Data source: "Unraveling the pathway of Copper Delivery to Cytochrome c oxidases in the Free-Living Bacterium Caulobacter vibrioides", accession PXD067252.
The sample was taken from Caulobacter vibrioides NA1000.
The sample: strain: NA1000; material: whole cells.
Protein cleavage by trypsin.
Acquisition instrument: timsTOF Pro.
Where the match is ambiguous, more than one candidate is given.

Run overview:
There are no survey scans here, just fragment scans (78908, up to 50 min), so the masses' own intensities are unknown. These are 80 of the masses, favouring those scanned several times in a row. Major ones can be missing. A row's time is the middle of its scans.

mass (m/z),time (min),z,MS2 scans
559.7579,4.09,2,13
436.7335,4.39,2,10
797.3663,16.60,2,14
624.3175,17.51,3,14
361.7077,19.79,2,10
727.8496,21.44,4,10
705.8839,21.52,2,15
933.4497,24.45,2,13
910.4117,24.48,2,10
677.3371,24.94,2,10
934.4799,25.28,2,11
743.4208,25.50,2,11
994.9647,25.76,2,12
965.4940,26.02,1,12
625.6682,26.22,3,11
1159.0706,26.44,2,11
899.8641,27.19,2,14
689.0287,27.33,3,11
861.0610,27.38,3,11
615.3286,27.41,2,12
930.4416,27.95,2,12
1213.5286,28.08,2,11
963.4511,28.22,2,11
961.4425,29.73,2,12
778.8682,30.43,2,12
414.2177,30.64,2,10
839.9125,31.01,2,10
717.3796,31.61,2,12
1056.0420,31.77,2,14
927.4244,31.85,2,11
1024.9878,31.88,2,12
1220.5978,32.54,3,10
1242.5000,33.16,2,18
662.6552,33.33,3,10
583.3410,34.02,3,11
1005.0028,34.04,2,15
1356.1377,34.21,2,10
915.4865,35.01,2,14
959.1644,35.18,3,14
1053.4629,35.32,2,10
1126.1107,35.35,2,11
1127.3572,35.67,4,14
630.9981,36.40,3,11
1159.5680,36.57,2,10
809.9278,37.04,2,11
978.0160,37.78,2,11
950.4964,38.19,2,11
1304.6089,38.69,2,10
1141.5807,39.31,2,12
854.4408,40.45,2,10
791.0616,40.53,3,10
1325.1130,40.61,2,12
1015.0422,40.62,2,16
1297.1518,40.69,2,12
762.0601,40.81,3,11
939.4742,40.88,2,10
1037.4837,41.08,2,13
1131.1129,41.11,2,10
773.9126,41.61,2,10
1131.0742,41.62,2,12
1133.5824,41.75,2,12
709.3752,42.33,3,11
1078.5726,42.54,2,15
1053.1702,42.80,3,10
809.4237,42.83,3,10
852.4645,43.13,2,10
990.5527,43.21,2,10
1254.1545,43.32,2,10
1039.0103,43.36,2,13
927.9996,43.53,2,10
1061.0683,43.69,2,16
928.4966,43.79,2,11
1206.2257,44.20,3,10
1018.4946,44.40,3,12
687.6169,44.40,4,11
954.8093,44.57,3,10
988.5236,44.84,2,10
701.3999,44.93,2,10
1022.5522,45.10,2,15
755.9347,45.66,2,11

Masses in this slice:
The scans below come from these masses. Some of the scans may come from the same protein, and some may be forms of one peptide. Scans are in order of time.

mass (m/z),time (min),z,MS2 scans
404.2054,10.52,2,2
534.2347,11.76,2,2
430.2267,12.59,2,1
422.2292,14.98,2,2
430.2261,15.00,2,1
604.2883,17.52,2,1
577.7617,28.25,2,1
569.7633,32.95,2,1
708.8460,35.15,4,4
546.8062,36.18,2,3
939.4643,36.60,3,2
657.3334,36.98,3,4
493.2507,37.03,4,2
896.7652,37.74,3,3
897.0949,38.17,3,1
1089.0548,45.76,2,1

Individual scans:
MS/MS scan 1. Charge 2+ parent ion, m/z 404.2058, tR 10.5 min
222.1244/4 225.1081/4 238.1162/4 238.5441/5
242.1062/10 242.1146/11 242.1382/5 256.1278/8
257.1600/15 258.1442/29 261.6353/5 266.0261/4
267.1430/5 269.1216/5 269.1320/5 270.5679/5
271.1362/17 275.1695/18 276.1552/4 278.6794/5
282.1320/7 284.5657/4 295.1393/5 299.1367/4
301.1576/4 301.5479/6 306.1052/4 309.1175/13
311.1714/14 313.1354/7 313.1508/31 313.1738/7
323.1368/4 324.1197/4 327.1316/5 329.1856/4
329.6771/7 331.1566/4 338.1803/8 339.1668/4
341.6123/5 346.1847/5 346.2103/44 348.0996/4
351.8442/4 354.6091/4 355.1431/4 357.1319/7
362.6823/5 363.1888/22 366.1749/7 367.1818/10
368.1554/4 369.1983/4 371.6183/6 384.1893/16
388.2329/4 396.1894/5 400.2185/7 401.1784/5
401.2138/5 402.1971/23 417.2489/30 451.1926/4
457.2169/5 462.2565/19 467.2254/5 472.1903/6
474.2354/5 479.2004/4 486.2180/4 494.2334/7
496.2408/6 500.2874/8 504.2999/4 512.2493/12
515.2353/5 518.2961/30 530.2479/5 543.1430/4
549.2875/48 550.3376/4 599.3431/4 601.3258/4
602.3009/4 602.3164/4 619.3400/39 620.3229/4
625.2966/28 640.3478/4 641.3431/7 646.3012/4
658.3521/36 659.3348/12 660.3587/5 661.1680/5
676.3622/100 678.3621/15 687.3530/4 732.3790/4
Potential peptides:
* MGTTAAQK [0.99]
From: RNA polymerase sigma factor RpoH (rpoH, B8H3C3)
Ion assignments:
  676.3622 y7
  346.2103 y3
  619.3400 y6
  658.3521 y7-H2O
  417.2489 y4
  518.2961 y5
  258.1442 y2-NH3
  275.1695 y2
  257.1600 y2-H2O
  659.3348 y7-NH3
  500.2874 y5-H2O
  400.2185 y4-NH3
  329.6771 y7-H2O^2+
  515.2353 b6-H2O
  601.3258 y6-H2O
  602.3164 y6-NH3
  329.1856 y3-NH3

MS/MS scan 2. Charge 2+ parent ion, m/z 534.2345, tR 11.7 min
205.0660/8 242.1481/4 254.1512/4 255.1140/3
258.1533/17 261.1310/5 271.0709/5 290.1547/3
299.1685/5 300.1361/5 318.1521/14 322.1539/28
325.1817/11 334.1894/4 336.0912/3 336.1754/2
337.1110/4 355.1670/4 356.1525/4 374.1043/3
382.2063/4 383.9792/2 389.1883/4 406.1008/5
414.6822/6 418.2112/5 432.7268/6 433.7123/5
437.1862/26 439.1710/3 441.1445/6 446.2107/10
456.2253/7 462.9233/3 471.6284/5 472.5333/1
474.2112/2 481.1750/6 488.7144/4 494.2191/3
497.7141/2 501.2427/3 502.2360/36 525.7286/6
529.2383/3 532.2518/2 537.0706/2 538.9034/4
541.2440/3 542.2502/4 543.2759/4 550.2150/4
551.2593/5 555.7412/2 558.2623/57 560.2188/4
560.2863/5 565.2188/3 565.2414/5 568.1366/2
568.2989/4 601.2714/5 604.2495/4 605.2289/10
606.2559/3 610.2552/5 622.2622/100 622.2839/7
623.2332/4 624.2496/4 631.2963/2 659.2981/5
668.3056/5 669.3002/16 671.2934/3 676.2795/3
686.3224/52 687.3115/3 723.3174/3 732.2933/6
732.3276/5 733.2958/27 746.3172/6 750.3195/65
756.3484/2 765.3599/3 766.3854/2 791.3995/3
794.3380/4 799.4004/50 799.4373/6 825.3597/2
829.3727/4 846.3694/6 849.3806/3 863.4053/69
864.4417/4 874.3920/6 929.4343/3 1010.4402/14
Potential peptides:
* GM[Oxidation]IQGQDM[Oxidation]R [0.99]
From: Elongation factor G (fusA, B8H414)
Ion assignments:
  622.2622 y5
  863.4053 y7
  750.3195 y6
  558.2623 y5-CH4SO
  686.3224 y6-CH4SO
  502.2360 p-CH4SO^2+
  322.1539 y2
  733.2958 y6-NH3
  437.1862 y3
  318.1521 b3
  1010.4402 y8
  605.2289 y5-NH3
  446.2107 b4
  205.0660 b2
  746.3172 b7
  846.3694 y7-NH3
  525.7286 p-NH3^2+
  418.2112 a4
  300.1361 b3-H2O
  565.2414 y4
  389.1883 internal-M[Oxidation]IQ
  604.2495 y5-H2O
  254.1512 b3-CH4SO
  290.1547 a3
  501.2427 y4-CH4SO
  631.2963 b6

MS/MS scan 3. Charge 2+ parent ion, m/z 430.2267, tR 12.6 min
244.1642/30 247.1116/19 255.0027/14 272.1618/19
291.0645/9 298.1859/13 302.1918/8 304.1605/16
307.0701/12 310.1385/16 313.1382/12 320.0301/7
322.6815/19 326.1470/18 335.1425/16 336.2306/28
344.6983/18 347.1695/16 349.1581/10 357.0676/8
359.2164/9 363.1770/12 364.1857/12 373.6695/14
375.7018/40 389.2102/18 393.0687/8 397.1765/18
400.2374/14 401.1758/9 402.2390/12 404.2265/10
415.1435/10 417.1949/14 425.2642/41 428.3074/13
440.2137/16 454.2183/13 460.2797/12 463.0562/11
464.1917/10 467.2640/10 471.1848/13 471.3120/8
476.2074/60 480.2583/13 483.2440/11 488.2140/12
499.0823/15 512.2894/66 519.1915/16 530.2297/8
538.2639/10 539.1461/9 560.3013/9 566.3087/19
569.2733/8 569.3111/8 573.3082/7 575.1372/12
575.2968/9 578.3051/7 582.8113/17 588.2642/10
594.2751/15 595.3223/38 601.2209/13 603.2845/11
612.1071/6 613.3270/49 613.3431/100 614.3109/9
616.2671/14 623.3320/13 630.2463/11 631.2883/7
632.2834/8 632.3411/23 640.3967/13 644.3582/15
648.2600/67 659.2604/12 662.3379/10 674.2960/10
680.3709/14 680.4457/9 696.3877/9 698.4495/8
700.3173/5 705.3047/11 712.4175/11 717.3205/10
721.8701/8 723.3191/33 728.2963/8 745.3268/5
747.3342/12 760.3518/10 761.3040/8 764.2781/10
Potential peptides:
* M[Oxidation]VTSHLR [0.95]
From: RNA polymerase sigma factor RpoH (rpoH, B8H3C3)
Ion assignments:
  613.3431 y5
  512.2894 y4
  425.2642 y3
  595.3223 y5-H2O
  247.1116 b2
  712.4175 y6

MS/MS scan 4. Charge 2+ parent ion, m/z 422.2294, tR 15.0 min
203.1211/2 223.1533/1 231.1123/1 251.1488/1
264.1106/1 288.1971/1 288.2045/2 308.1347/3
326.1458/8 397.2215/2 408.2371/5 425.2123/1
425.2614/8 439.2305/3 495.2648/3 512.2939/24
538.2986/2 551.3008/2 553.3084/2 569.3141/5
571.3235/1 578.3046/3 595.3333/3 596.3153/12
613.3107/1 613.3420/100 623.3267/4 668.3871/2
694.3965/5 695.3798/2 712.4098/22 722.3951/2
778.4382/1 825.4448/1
Relative to scan 3, the neutral mass is about 15.99 Da lighter. Recurring here: scan 3's y3, y4, y5 and y6.
Potential peptides:
* MVTSHLR [0.99]
From: RNA polymerase sigma factor RpoH (rpoH, B8H3C3)
Ion assignments:
  613.3420 y5
  512.2939 y4
  712.4098 y6
  596.3153 y5-NH3
  425.2614 y3
  326.1458 internal-TSH
  408.2371 y3-NH3
  694.3965 y6-H2O
  439.2305 internal-TSHL
  495.2648 y4-NH3
  308.1347 internal-TSH-H2O
  595.3333 y5-H2O
  695.3798 y6-NH3
  288.2045 y2
  203.1211 a2
  251.1488 internal-HL
  223.1533 internal-HL-CO
  425.2123 internal-VTSH

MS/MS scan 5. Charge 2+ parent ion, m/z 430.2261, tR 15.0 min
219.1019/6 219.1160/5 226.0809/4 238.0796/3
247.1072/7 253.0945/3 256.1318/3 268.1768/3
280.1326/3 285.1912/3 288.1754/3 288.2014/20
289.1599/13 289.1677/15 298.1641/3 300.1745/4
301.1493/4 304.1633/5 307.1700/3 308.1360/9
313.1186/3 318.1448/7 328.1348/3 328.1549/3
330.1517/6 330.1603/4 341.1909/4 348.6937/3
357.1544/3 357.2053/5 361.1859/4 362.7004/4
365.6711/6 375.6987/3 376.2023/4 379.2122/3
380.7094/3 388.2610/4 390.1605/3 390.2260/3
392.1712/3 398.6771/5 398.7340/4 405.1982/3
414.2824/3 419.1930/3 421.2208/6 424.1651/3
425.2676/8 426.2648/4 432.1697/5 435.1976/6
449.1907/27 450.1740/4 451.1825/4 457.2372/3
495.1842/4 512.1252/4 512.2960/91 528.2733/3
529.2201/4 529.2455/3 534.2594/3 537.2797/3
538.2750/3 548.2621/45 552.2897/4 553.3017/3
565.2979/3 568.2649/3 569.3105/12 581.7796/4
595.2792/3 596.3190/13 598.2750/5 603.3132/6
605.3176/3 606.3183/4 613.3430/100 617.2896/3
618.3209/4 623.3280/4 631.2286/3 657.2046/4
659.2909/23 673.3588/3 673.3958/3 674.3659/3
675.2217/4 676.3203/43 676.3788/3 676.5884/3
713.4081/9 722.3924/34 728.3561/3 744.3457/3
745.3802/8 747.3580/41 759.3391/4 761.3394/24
Same precursor as scan 3, but 2 min later. Shared peaks include scan 3's b2, y3, y4 and y5.
Potential peptides:
* M[Oxidation]VTSHLR [0.95]
From: RNA polymerase sigma factor RpoH (rpoH, B8H3C3)
Ion assignments:
  613.3430 y5
  512.2960 y4
  288.2014 y2
  596.3190 y5-NH3
  425.2676 y3
  247.1072 b2
  421.2208 p-H2O^2+
  330.1517 b3-H2O
  435.1976 b4
  219.1160 a2
  298.1641 y5-H2O^2+
  307.1700 y5^2+

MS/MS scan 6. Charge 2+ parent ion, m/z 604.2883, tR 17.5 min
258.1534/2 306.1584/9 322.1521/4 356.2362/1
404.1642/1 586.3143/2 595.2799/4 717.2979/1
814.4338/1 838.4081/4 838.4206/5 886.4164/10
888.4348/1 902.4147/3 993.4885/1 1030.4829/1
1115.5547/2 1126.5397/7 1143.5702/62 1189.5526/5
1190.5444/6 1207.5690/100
Potential peptides:
* RGM[Oxidation]IQGQDMR [0.45]
* RGMIQGQDM[Oxidation]R [0.10]
From: Elongation factor G (fusA, B8H414), if the peptide is right
Ion assignments, assuming the first:
  1207.5690 p
  306.1584 y2
  838.4206 b8-CH4SO
  595.2799 p-H2O^2+
  902.4147 b8
  717.2979 y6-NH3
  404.1642 y3-NH3

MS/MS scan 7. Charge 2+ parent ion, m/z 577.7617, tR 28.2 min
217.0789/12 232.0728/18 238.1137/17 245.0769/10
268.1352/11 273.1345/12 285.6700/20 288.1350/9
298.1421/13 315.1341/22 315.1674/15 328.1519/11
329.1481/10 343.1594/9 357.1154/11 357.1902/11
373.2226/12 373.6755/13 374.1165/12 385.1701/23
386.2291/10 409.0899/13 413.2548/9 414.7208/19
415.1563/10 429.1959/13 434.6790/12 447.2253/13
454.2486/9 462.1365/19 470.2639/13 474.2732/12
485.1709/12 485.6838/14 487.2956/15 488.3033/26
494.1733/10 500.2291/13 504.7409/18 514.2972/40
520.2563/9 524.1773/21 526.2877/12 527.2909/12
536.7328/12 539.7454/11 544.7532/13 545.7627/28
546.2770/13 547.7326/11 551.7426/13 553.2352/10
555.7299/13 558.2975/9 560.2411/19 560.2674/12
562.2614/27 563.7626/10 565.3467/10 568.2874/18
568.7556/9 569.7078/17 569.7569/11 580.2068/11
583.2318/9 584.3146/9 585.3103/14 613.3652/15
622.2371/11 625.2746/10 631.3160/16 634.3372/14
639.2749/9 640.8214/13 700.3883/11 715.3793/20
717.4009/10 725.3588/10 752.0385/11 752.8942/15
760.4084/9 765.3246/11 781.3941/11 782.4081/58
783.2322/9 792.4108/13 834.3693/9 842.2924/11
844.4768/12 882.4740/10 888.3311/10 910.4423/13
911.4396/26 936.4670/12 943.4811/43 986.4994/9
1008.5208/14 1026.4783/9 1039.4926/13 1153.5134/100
Potential peptides:
* DEEFM[Oxidation]LAQR [0.90]
From: RNA polymerase sigma factor RpoH (rpoH, B8H3C3)
Ion assignments:
  545.7627 p-CH4SO^2+
  487.2956 y4
  634.3372 y5
  1039.4926 y8
  910.4423 y7
  470.2639 y4-NH3
  217.0789 a2
  374.1165 b3
  781.3941 y6
  357.1902 y3-NH3
  245.0769 b2
  717.4009 y6-CH4SO
  520.2563 y8^2+
  568.7556 p-H2O^2+

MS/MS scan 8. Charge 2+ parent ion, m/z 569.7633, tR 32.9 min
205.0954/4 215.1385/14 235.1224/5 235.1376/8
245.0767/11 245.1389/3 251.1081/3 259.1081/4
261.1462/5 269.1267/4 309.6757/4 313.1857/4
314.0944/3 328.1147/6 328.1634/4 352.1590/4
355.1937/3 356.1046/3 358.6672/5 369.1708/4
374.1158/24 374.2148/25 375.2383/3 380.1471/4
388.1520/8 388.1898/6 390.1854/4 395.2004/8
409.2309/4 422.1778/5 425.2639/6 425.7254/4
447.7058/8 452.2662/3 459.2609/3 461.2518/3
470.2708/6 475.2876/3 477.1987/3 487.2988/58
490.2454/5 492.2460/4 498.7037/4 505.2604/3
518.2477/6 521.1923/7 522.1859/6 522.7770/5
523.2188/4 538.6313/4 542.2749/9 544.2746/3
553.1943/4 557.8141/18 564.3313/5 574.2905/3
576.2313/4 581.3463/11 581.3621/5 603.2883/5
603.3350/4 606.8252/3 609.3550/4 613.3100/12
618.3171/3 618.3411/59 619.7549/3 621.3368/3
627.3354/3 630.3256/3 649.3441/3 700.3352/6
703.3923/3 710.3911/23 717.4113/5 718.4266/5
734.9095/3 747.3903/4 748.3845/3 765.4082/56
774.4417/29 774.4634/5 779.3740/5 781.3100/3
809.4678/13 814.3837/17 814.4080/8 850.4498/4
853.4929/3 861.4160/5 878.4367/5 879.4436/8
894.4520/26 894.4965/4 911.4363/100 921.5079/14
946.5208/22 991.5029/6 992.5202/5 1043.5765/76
Relative to scan 7, this peptide measures about 16.00 Da lighter. Recurring here: scan 7's b2, b3 and y4. Moved by the same mass: that scan's y5 to 618.3411, y6 to 765.4082, y7 to 894.4520.
Potential peptides:
* DEEFMLAQR [0.99]
From: RNA polymerase sigma factor RpoH (rpoH, B8H3C3)
Ion assignments:
  618.3411 y5
  487.2988 y4
  765.4082 y6
  894.4520 y7
  374.2148 y3
  374.1158 b3
  245.0767 b2
  521.1923 b4
  470.2708 y4-NH3
  309.6757 y5^2+
  313.1857 internal-LAQ
  748.3845 y6-NH3
Another precursor seems to contribute: EIYVSAPHVEGVHLR [z=3] - y3 425.2639, y6 710.3911, y7 809.4678, y8 946.5208, y9 1043.5765

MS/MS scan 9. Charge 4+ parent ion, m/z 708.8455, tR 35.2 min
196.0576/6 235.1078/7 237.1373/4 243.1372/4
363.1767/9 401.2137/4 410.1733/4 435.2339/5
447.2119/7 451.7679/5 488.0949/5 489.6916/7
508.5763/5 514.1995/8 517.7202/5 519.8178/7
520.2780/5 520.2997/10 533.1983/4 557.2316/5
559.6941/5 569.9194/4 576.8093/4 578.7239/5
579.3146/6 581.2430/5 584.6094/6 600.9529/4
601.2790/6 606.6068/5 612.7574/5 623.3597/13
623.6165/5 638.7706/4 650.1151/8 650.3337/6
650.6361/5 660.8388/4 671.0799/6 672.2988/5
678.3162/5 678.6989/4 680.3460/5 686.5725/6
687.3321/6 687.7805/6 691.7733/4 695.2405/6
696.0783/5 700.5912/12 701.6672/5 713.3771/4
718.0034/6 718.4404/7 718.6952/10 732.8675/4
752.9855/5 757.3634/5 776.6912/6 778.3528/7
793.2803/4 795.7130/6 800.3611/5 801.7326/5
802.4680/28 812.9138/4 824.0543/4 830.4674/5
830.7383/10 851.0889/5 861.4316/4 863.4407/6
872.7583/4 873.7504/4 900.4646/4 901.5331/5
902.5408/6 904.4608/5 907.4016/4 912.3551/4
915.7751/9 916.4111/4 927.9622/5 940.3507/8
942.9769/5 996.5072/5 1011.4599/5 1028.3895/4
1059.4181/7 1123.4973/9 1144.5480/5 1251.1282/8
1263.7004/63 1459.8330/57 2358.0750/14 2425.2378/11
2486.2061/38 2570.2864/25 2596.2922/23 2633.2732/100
Potential peptides:
* AQFSM[Oxidation]VYDHYDPVPQHVADEVIKK [0.90]
From: Elongation factor G (fusA, B8H414)
Ion assignments:
  2633.2732 y22
  1263.7004 y11
  1459.8330 y13
  2486.2061 y21
  802.4680 y7
  623.3597 y11-H2O^2+
  363.1767 internal-PQH
  581.2430 b5
  901.5331 y8
  410.1733 internal-M[Oxidation]VY

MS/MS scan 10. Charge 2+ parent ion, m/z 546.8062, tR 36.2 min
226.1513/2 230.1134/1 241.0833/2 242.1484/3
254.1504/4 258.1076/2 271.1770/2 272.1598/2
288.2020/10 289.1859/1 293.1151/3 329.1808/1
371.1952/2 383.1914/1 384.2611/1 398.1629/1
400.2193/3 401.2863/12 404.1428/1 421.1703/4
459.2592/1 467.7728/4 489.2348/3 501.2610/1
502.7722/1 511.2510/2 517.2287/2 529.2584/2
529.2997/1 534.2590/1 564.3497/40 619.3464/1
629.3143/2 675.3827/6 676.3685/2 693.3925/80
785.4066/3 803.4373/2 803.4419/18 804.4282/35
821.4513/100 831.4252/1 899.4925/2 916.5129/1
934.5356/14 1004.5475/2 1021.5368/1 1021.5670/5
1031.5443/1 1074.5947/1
Potential peptides:
* ASIQEYILR [0.99]
From: RNA polymerase sigma factor RpoH (rpoH, B8H3C3)
Ion assignments:
  821.4513 y6
  693.3925 y5
  564.3497 y4
  804.4282 y6-NH3
  803.4419 y6-H2O
  934.5356 y7
  401.2863 y3
  288.2020 y2
  675.3827 y5-H2O
  1021.5670 y8
  467.7728 y7^2+
  421.1703 internal-QEY
  254.1504 b3-H2O
  293.1151 internal-EY
  400.2193 b4
  242.1484 internal-IQ
  511.2510 b5-H2O
  271.1770 y2-NH3
  529.2584 b5
  258.1076 internal-QE
  371.1952 internal-IQE
  676.3685 y5-NH3
  1004.5475 y8-NH3
  272.1598 b3
  230.1134 internal-QE-CO
  534.2590 internal-IQEY
  329.1808 internal-SIQ
  502.7722 y8-NH3^2+
  384.2611 y3-NH3
  459.2592 y7-NH3^2+
  383.1914 b4-NH3

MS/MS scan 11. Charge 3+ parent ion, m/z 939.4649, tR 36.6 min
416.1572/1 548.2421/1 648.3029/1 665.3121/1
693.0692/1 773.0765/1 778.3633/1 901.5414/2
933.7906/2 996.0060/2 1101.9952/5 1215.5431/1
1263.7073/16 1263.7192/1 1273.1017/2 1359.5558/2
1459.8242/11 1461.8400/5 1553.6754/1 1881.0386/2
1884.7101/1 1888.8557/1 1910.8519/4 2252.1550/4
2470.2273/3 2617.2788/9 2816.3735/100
Against scan 9, this peptide measures about 15.98 Da lighter. Shared peaks include scan 9's y8, y11 and y13. Shifted by that mass: scan 9's y21 to 2470.2273, y22 to 2617.2788.
Potential peptides:
* AQFSMVYDHYDPVPQHVADEVIKK [0.90]
From: Elongation factor G (fusA, B8H414)
Ion assignments:
  2816.3735 p
  1263.7073 y11
  1459.8242 y13
  2617.2788 y22
  2252.1550 y19
  2470.2273 y21
  901.5414 y8
  933.7906 p-NH3^3+
  416.1572 internal-YDH
  1553.6754 b13

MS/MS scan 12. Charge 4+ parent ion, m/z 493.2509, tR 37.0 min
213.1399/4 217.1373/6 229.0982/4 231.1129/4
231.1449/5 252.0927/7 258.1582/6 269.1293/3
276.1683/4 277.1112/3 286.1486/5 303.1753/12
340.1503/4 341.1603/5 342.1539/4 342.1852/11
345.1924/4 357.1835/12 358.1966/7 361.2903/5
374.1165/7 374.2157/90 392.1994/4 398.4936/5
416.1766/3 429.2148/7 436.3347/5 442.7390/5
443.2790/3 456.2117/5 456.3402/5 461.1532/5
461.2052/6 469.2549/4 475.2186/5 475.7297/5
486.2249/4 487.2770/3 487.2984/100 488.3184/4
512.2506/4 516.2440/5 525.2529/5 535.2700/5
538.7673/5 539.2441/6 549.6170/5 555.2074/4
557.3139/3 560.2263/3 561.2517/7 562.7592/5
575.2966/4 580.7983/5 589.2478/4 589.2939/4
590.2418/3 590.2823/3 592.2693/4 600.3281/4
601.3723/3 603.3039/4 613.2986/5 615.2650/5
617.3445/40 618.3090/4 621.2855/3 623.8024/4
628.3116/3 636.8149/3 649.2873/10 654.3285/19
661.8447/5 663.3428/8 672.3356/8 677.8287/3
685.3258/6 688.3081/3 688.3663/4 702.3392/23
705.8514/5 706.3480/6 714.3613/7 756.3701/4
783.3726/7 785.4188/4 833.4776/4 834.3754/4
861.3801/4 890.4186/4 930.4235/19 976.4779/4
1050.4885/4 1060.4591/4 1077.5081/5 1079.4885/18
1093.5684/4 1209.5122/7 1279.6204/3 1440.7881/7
Potential peptides:
* KFPMLSKDEEFMLAQR [0.99]
From: RNA polymerase sigma factor RpoH (rpoH, B8H3C3)
Ion assignments:
  487.2984 y4
  374.2157 y3
  617.3445 b5
  303.1753 y2
  357.1835 y3-NH3
  342.1852 internal-PML
  672.3356 internal-PMLSKD
  561.2517 y9-NH3^2+
  374.1165 internal-DEE
  429.2148 internal-PMLS
  258.1582 b2-H2O
  538.7673 b9^2+
  286.1486 y2-NH3
  603.3039 b10^2+
  276.1683 b2
  512.2506 y8^2+
  600.3281 b5-NH3
  392.1994 internal-FML
  557.3139 internal-PMLSK

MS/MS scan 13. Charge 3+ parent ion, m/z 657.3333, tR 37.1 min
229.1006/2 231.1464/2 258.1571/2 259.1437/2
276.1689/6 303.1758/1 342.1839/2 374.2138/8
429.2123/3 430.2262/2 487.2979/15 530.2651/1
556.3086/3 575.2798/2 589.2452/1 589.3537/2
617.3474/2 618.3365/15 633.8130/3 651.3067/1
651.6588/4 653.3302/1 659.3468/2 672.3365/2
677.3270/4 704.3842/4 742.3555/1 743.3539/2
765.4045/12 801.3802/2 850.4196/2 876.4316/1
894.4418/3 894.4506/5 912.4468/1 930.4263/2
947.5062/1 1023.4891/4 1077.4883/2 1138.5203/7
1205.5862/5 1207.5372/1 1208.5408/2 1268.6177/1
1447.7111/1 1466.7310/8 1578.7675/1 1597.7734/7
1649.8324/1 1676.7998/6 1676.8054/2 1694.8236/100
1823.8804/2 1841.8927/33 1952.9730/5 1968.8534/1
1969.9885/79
Same neutral mass as scan 12, at another charge and at about the same time. Recurring here: that scan's b2, b5, y2, y3 and y4.
Potential peptides:
* KFPMLSKDEEFMLAQR [0.99]
From: RNA polymerase sigma factor RpoH (rpoH, B8H3C3)
Ion assignments:
  1694.8236 y14
  1969.9885 p
  1841.8927 y15
  487.2979 y4
  618.3365 y5
  765.4045 y6
  1466.7310 y12
  374.2138 y3
  1138.5203 y9
  1597.7734 y13
  276.1689 b2
  894.4506 y7
  1205.5862 b10
  677.3270 y11^2+
  704.3842 b6
  1023.4891 y8
  651.6588 p-NH3^3+
  633.8130 y10^2+
  229.1006 internal-PM
  342.1839 internal-PML
  1823.8804 y15-H2O
  617.3474 b5
  259.1437 b2-NH3
  1676.8054 y14-H2O
  258.1571 b2-H2O
  589.3537 a5
  672.3365 internal-PMLSKD
  1578.7675 b13-H2O
  947.5062 b8
  530.2651 b9-NH3^2+
  742.3555 b12^2+
  912.4468 y15-H2O^2+
  876.4316 y7-H2O
  303.1758 y2

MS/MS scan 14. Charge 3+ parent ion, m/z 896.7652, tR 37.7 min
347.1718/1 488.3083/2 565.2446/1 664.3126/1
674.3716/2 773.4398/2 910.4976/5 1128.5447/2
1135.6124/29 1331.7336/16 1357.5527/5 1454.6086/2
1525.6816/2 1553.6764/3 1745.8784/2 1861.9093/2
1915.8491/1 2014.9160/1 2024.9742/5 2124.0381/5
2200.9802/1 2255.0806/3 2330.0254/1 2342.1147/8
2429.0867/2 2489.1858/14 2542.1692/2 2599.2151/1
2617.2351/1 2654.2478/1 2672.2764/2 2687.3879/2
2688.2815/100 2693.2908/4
Compared with scan 11, the neutral mass is about 128.10 Da lighter. Recurring here: that scan's b13. Shifted by that mass: that scan's y8 to 773.4398 (y7 here), y11 to 1135.6124 (y10 here), y13 to 1331.7336 (y12 here), y19 to 2124.0381 (y18 here), y21 to 2342.1147 (y20 here).
Potential peptides:
* AQFSMVYDHYDPVPQHVADEVIK [0.99]
From: Elongation factor G (fusA, B8H414)
Ion assignments:
  2688.2815 p
  1135.6124 y10
  1331.7336 y12
  2489.1858 y21
  2342.1147 y20
  2024.9742 y17
  1357.5527 b11
  2124.0381 y18
  910.4976 y8
  2255.0806 y19
  1553.6764 b13
  674.3716 y6
  1454.6086 b12
  773.4398 y7
  1861.9093 y16
  2429.0867 b21
  2542.1692 b22
  1525.6816 a13
  488.3083 y4
  2014.9160 b17
  2200.9802 b19
  2617.2351 y22
  2599.2151 y22-H2O
  664.3126 b6
  2330.0254 b20
  1915.8491 b16
  347.1718 b3
  565.2446 b5

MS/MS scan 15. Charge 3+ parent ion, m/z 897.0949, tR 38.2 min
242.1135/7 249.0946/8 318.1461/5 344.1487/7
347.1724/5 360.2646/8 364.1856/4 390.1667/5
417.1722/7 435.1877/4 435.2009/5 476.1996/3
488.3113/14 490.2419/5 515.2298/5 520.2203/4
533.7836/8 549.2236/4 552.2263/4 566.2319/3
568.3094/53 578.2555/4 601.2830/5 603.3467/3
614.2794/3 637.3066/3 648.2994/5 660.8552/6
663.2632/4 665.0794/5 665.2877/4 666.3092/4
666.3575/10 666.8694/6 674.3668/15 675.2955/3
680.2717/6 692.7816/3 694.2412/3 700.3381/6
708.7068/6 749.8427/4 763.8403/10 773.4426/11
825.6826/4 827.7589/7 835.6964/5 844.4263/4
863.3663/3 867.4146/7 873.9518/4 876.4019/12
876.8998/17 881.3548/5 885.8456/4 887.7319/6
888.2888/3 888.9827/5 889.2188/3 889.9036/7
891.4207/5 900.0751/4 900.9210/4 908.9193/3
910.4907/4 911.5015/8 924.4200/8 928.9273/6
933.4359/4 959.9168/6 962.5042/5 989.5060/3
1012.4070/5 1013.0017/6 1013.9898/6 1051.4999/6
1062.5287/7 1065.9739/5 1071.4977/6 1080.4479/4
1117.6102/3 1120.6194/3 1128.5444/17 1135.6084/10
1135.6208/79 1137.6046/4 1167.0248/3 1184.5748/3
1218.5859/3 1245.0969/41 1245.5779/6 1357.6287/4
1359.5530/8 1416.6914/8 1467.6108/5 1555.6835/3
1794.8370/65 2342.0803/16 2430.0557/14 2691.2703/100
Compared with scan 14, the neutral mass is about 0.99 Da heavier. Shared peaks include scan 14's y4, y6, y7, y8, y10 and y20. Moved by the same mass: that scan's b5 to 566.2319, b6 to 665.2877, b21 to 2430.0557.
Potential peptides:
* AQ[Deamidated]FSMVYDHYDPVPQHVADEVIK [0.95]
From: Elongation factor G (fusA, B8H414)
Ion assignments:
  568.3094 y10^2+
  1245.0969 y21^2+
  2342.0803 y20
  674.3668 y6
  2430.0557 b21
  488.3113 y4
  773.4426 y7
  666.3575 y12^2+
  1135.6084 y10
  1062.5287 y18^2+
  417.1722 b4-H2O
  344.1487 internal-DEV
  1013.0017 y17^2+
  318.1461 internal-SMV
  891.4207 p-NH3^3+
  435.1877 b4
  873.9518 y15^2+
  1080.4479 b9
  665.2877 b6
  910.4907 y8
  566.2319 b5
  603.3467 y5
  637.3066 a6
  1117.6102 y10-H2O

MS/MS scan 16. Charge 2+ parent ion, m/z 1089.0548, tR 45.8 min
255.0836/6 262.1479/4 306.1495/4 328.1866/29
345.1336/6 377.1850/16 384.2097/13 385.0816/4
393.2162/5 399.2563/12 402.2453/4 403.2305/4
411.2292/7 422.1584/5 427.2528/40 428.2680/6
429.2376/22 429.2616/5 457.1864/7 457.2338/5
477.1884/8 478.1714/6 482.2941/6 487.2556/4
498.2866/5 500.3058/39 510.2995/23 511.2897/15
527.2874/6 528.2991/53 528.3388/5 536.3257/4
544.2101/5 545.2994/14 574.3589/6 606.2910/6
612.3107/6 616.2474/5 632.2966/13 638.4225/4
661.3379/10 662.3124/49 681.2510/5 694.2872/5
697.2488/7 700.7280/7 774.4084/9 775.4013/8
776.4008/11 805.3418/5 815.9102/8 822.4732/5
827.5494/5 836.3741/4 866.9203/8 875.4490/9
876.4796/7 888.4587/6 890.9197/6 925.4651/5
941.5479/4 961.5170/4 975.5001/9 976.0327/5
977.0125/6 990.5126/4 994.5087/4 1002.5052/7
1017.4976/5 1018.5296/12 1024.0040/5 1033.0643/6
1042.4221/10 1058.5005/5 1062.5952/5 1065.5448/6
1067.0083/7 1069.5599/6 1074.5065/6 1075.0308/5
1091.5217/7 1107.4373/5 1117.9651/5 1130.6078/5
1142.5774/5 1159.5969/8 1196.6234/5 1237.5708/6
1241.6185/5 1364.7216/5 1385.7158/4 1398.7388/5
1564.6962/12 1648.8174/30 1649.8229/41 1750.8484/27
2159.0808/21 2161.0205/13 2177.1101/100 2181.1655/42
Potential peptides:
* VEVVTPEEYLGSVIGDLN[Deamidated]SR [0.80]
From: Elongation factor G (fusA, B8H414), if the peptide is right
Ion assignments:
  2177.1101 p
  528.2991 b5
  662.3124 y6
  1649.8229 y15
  427.2528 b4
  500.3058 a5
  328.1866 b3
  1750.8484 y16
  510.2995 b5-H2O
  429.2376 internal-EVVT
  377.1850 y3
  632.2966 internal-PEEYL
  1018.5296 y10
  775.4013 y7
  1159.5969 b10
  866.9203 y16-H2O^2+
  422.1584 internal-EEY
  925.4651 y17^2+
  262.1479 y2

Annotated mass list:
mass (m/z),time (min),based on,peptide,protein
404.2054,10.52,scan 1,MGTTAAQK,rpoH
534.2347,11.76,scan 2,GM[Oxidation]IQGQDM[Oxidation]R,fusA
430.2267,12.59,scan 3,M[Oxidation]VTSHLR,rpoH
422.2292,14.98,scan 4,MVTSHLR,rpoH
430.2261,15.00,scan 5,M[Oxidation]VTSHLR,rpoH
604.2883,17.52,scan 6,RGM[Oxidation]IQGQDMR (only a guess),"fusA, if the peptide is right"
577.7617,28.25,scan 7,DEEFM[Oxidation]LAQR,rpoH
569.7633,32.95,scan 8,DEEFMLAQR,rpoH
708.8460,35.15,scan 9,AQFSM[Oxidation]VYDHYDPVPQHVADEVIKK,fusA
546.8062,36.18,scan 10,ASIQEYILR,rpoH
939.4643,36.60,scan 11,AQFSMVYDHYDPVPQHVADEVIKK,fusA
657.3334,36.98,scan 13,KFPMLSKDEEFMLAQR,rpoH
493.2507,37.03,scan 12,KFPMLSKDEEFMLAQR,rpoH
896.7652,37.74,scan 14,AQFSMVYDHYDPVPQHVADEVIK,fusA
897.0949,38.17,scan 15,AQ[Deamidated]FSMVYDHYDPVPQHVADEVIK,fusA
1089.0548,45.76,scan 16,VEVVTPEEYLGSVIGDLN[Deamidated]SR (uncertain),"fusA, if the peptide is right"

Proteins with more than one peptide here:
- Scans 1, 3, 4, 5, 7, 8, 10, 12 and 13: 5 peptides of RNA polymerase sigma factor RpoH (rpoH, B8H3C3). These scans cover residues 24-39, 52-58, 110-118 and 125-132 of its 295 residues.
- Scans 2, 9, 11, 14 and 15: 3 peptides of Elongation factor G (fusA, B8H414). These scans cover residues 629-637 and 667-690 of its 692 residues. Scans 6 and 16 may belong here too.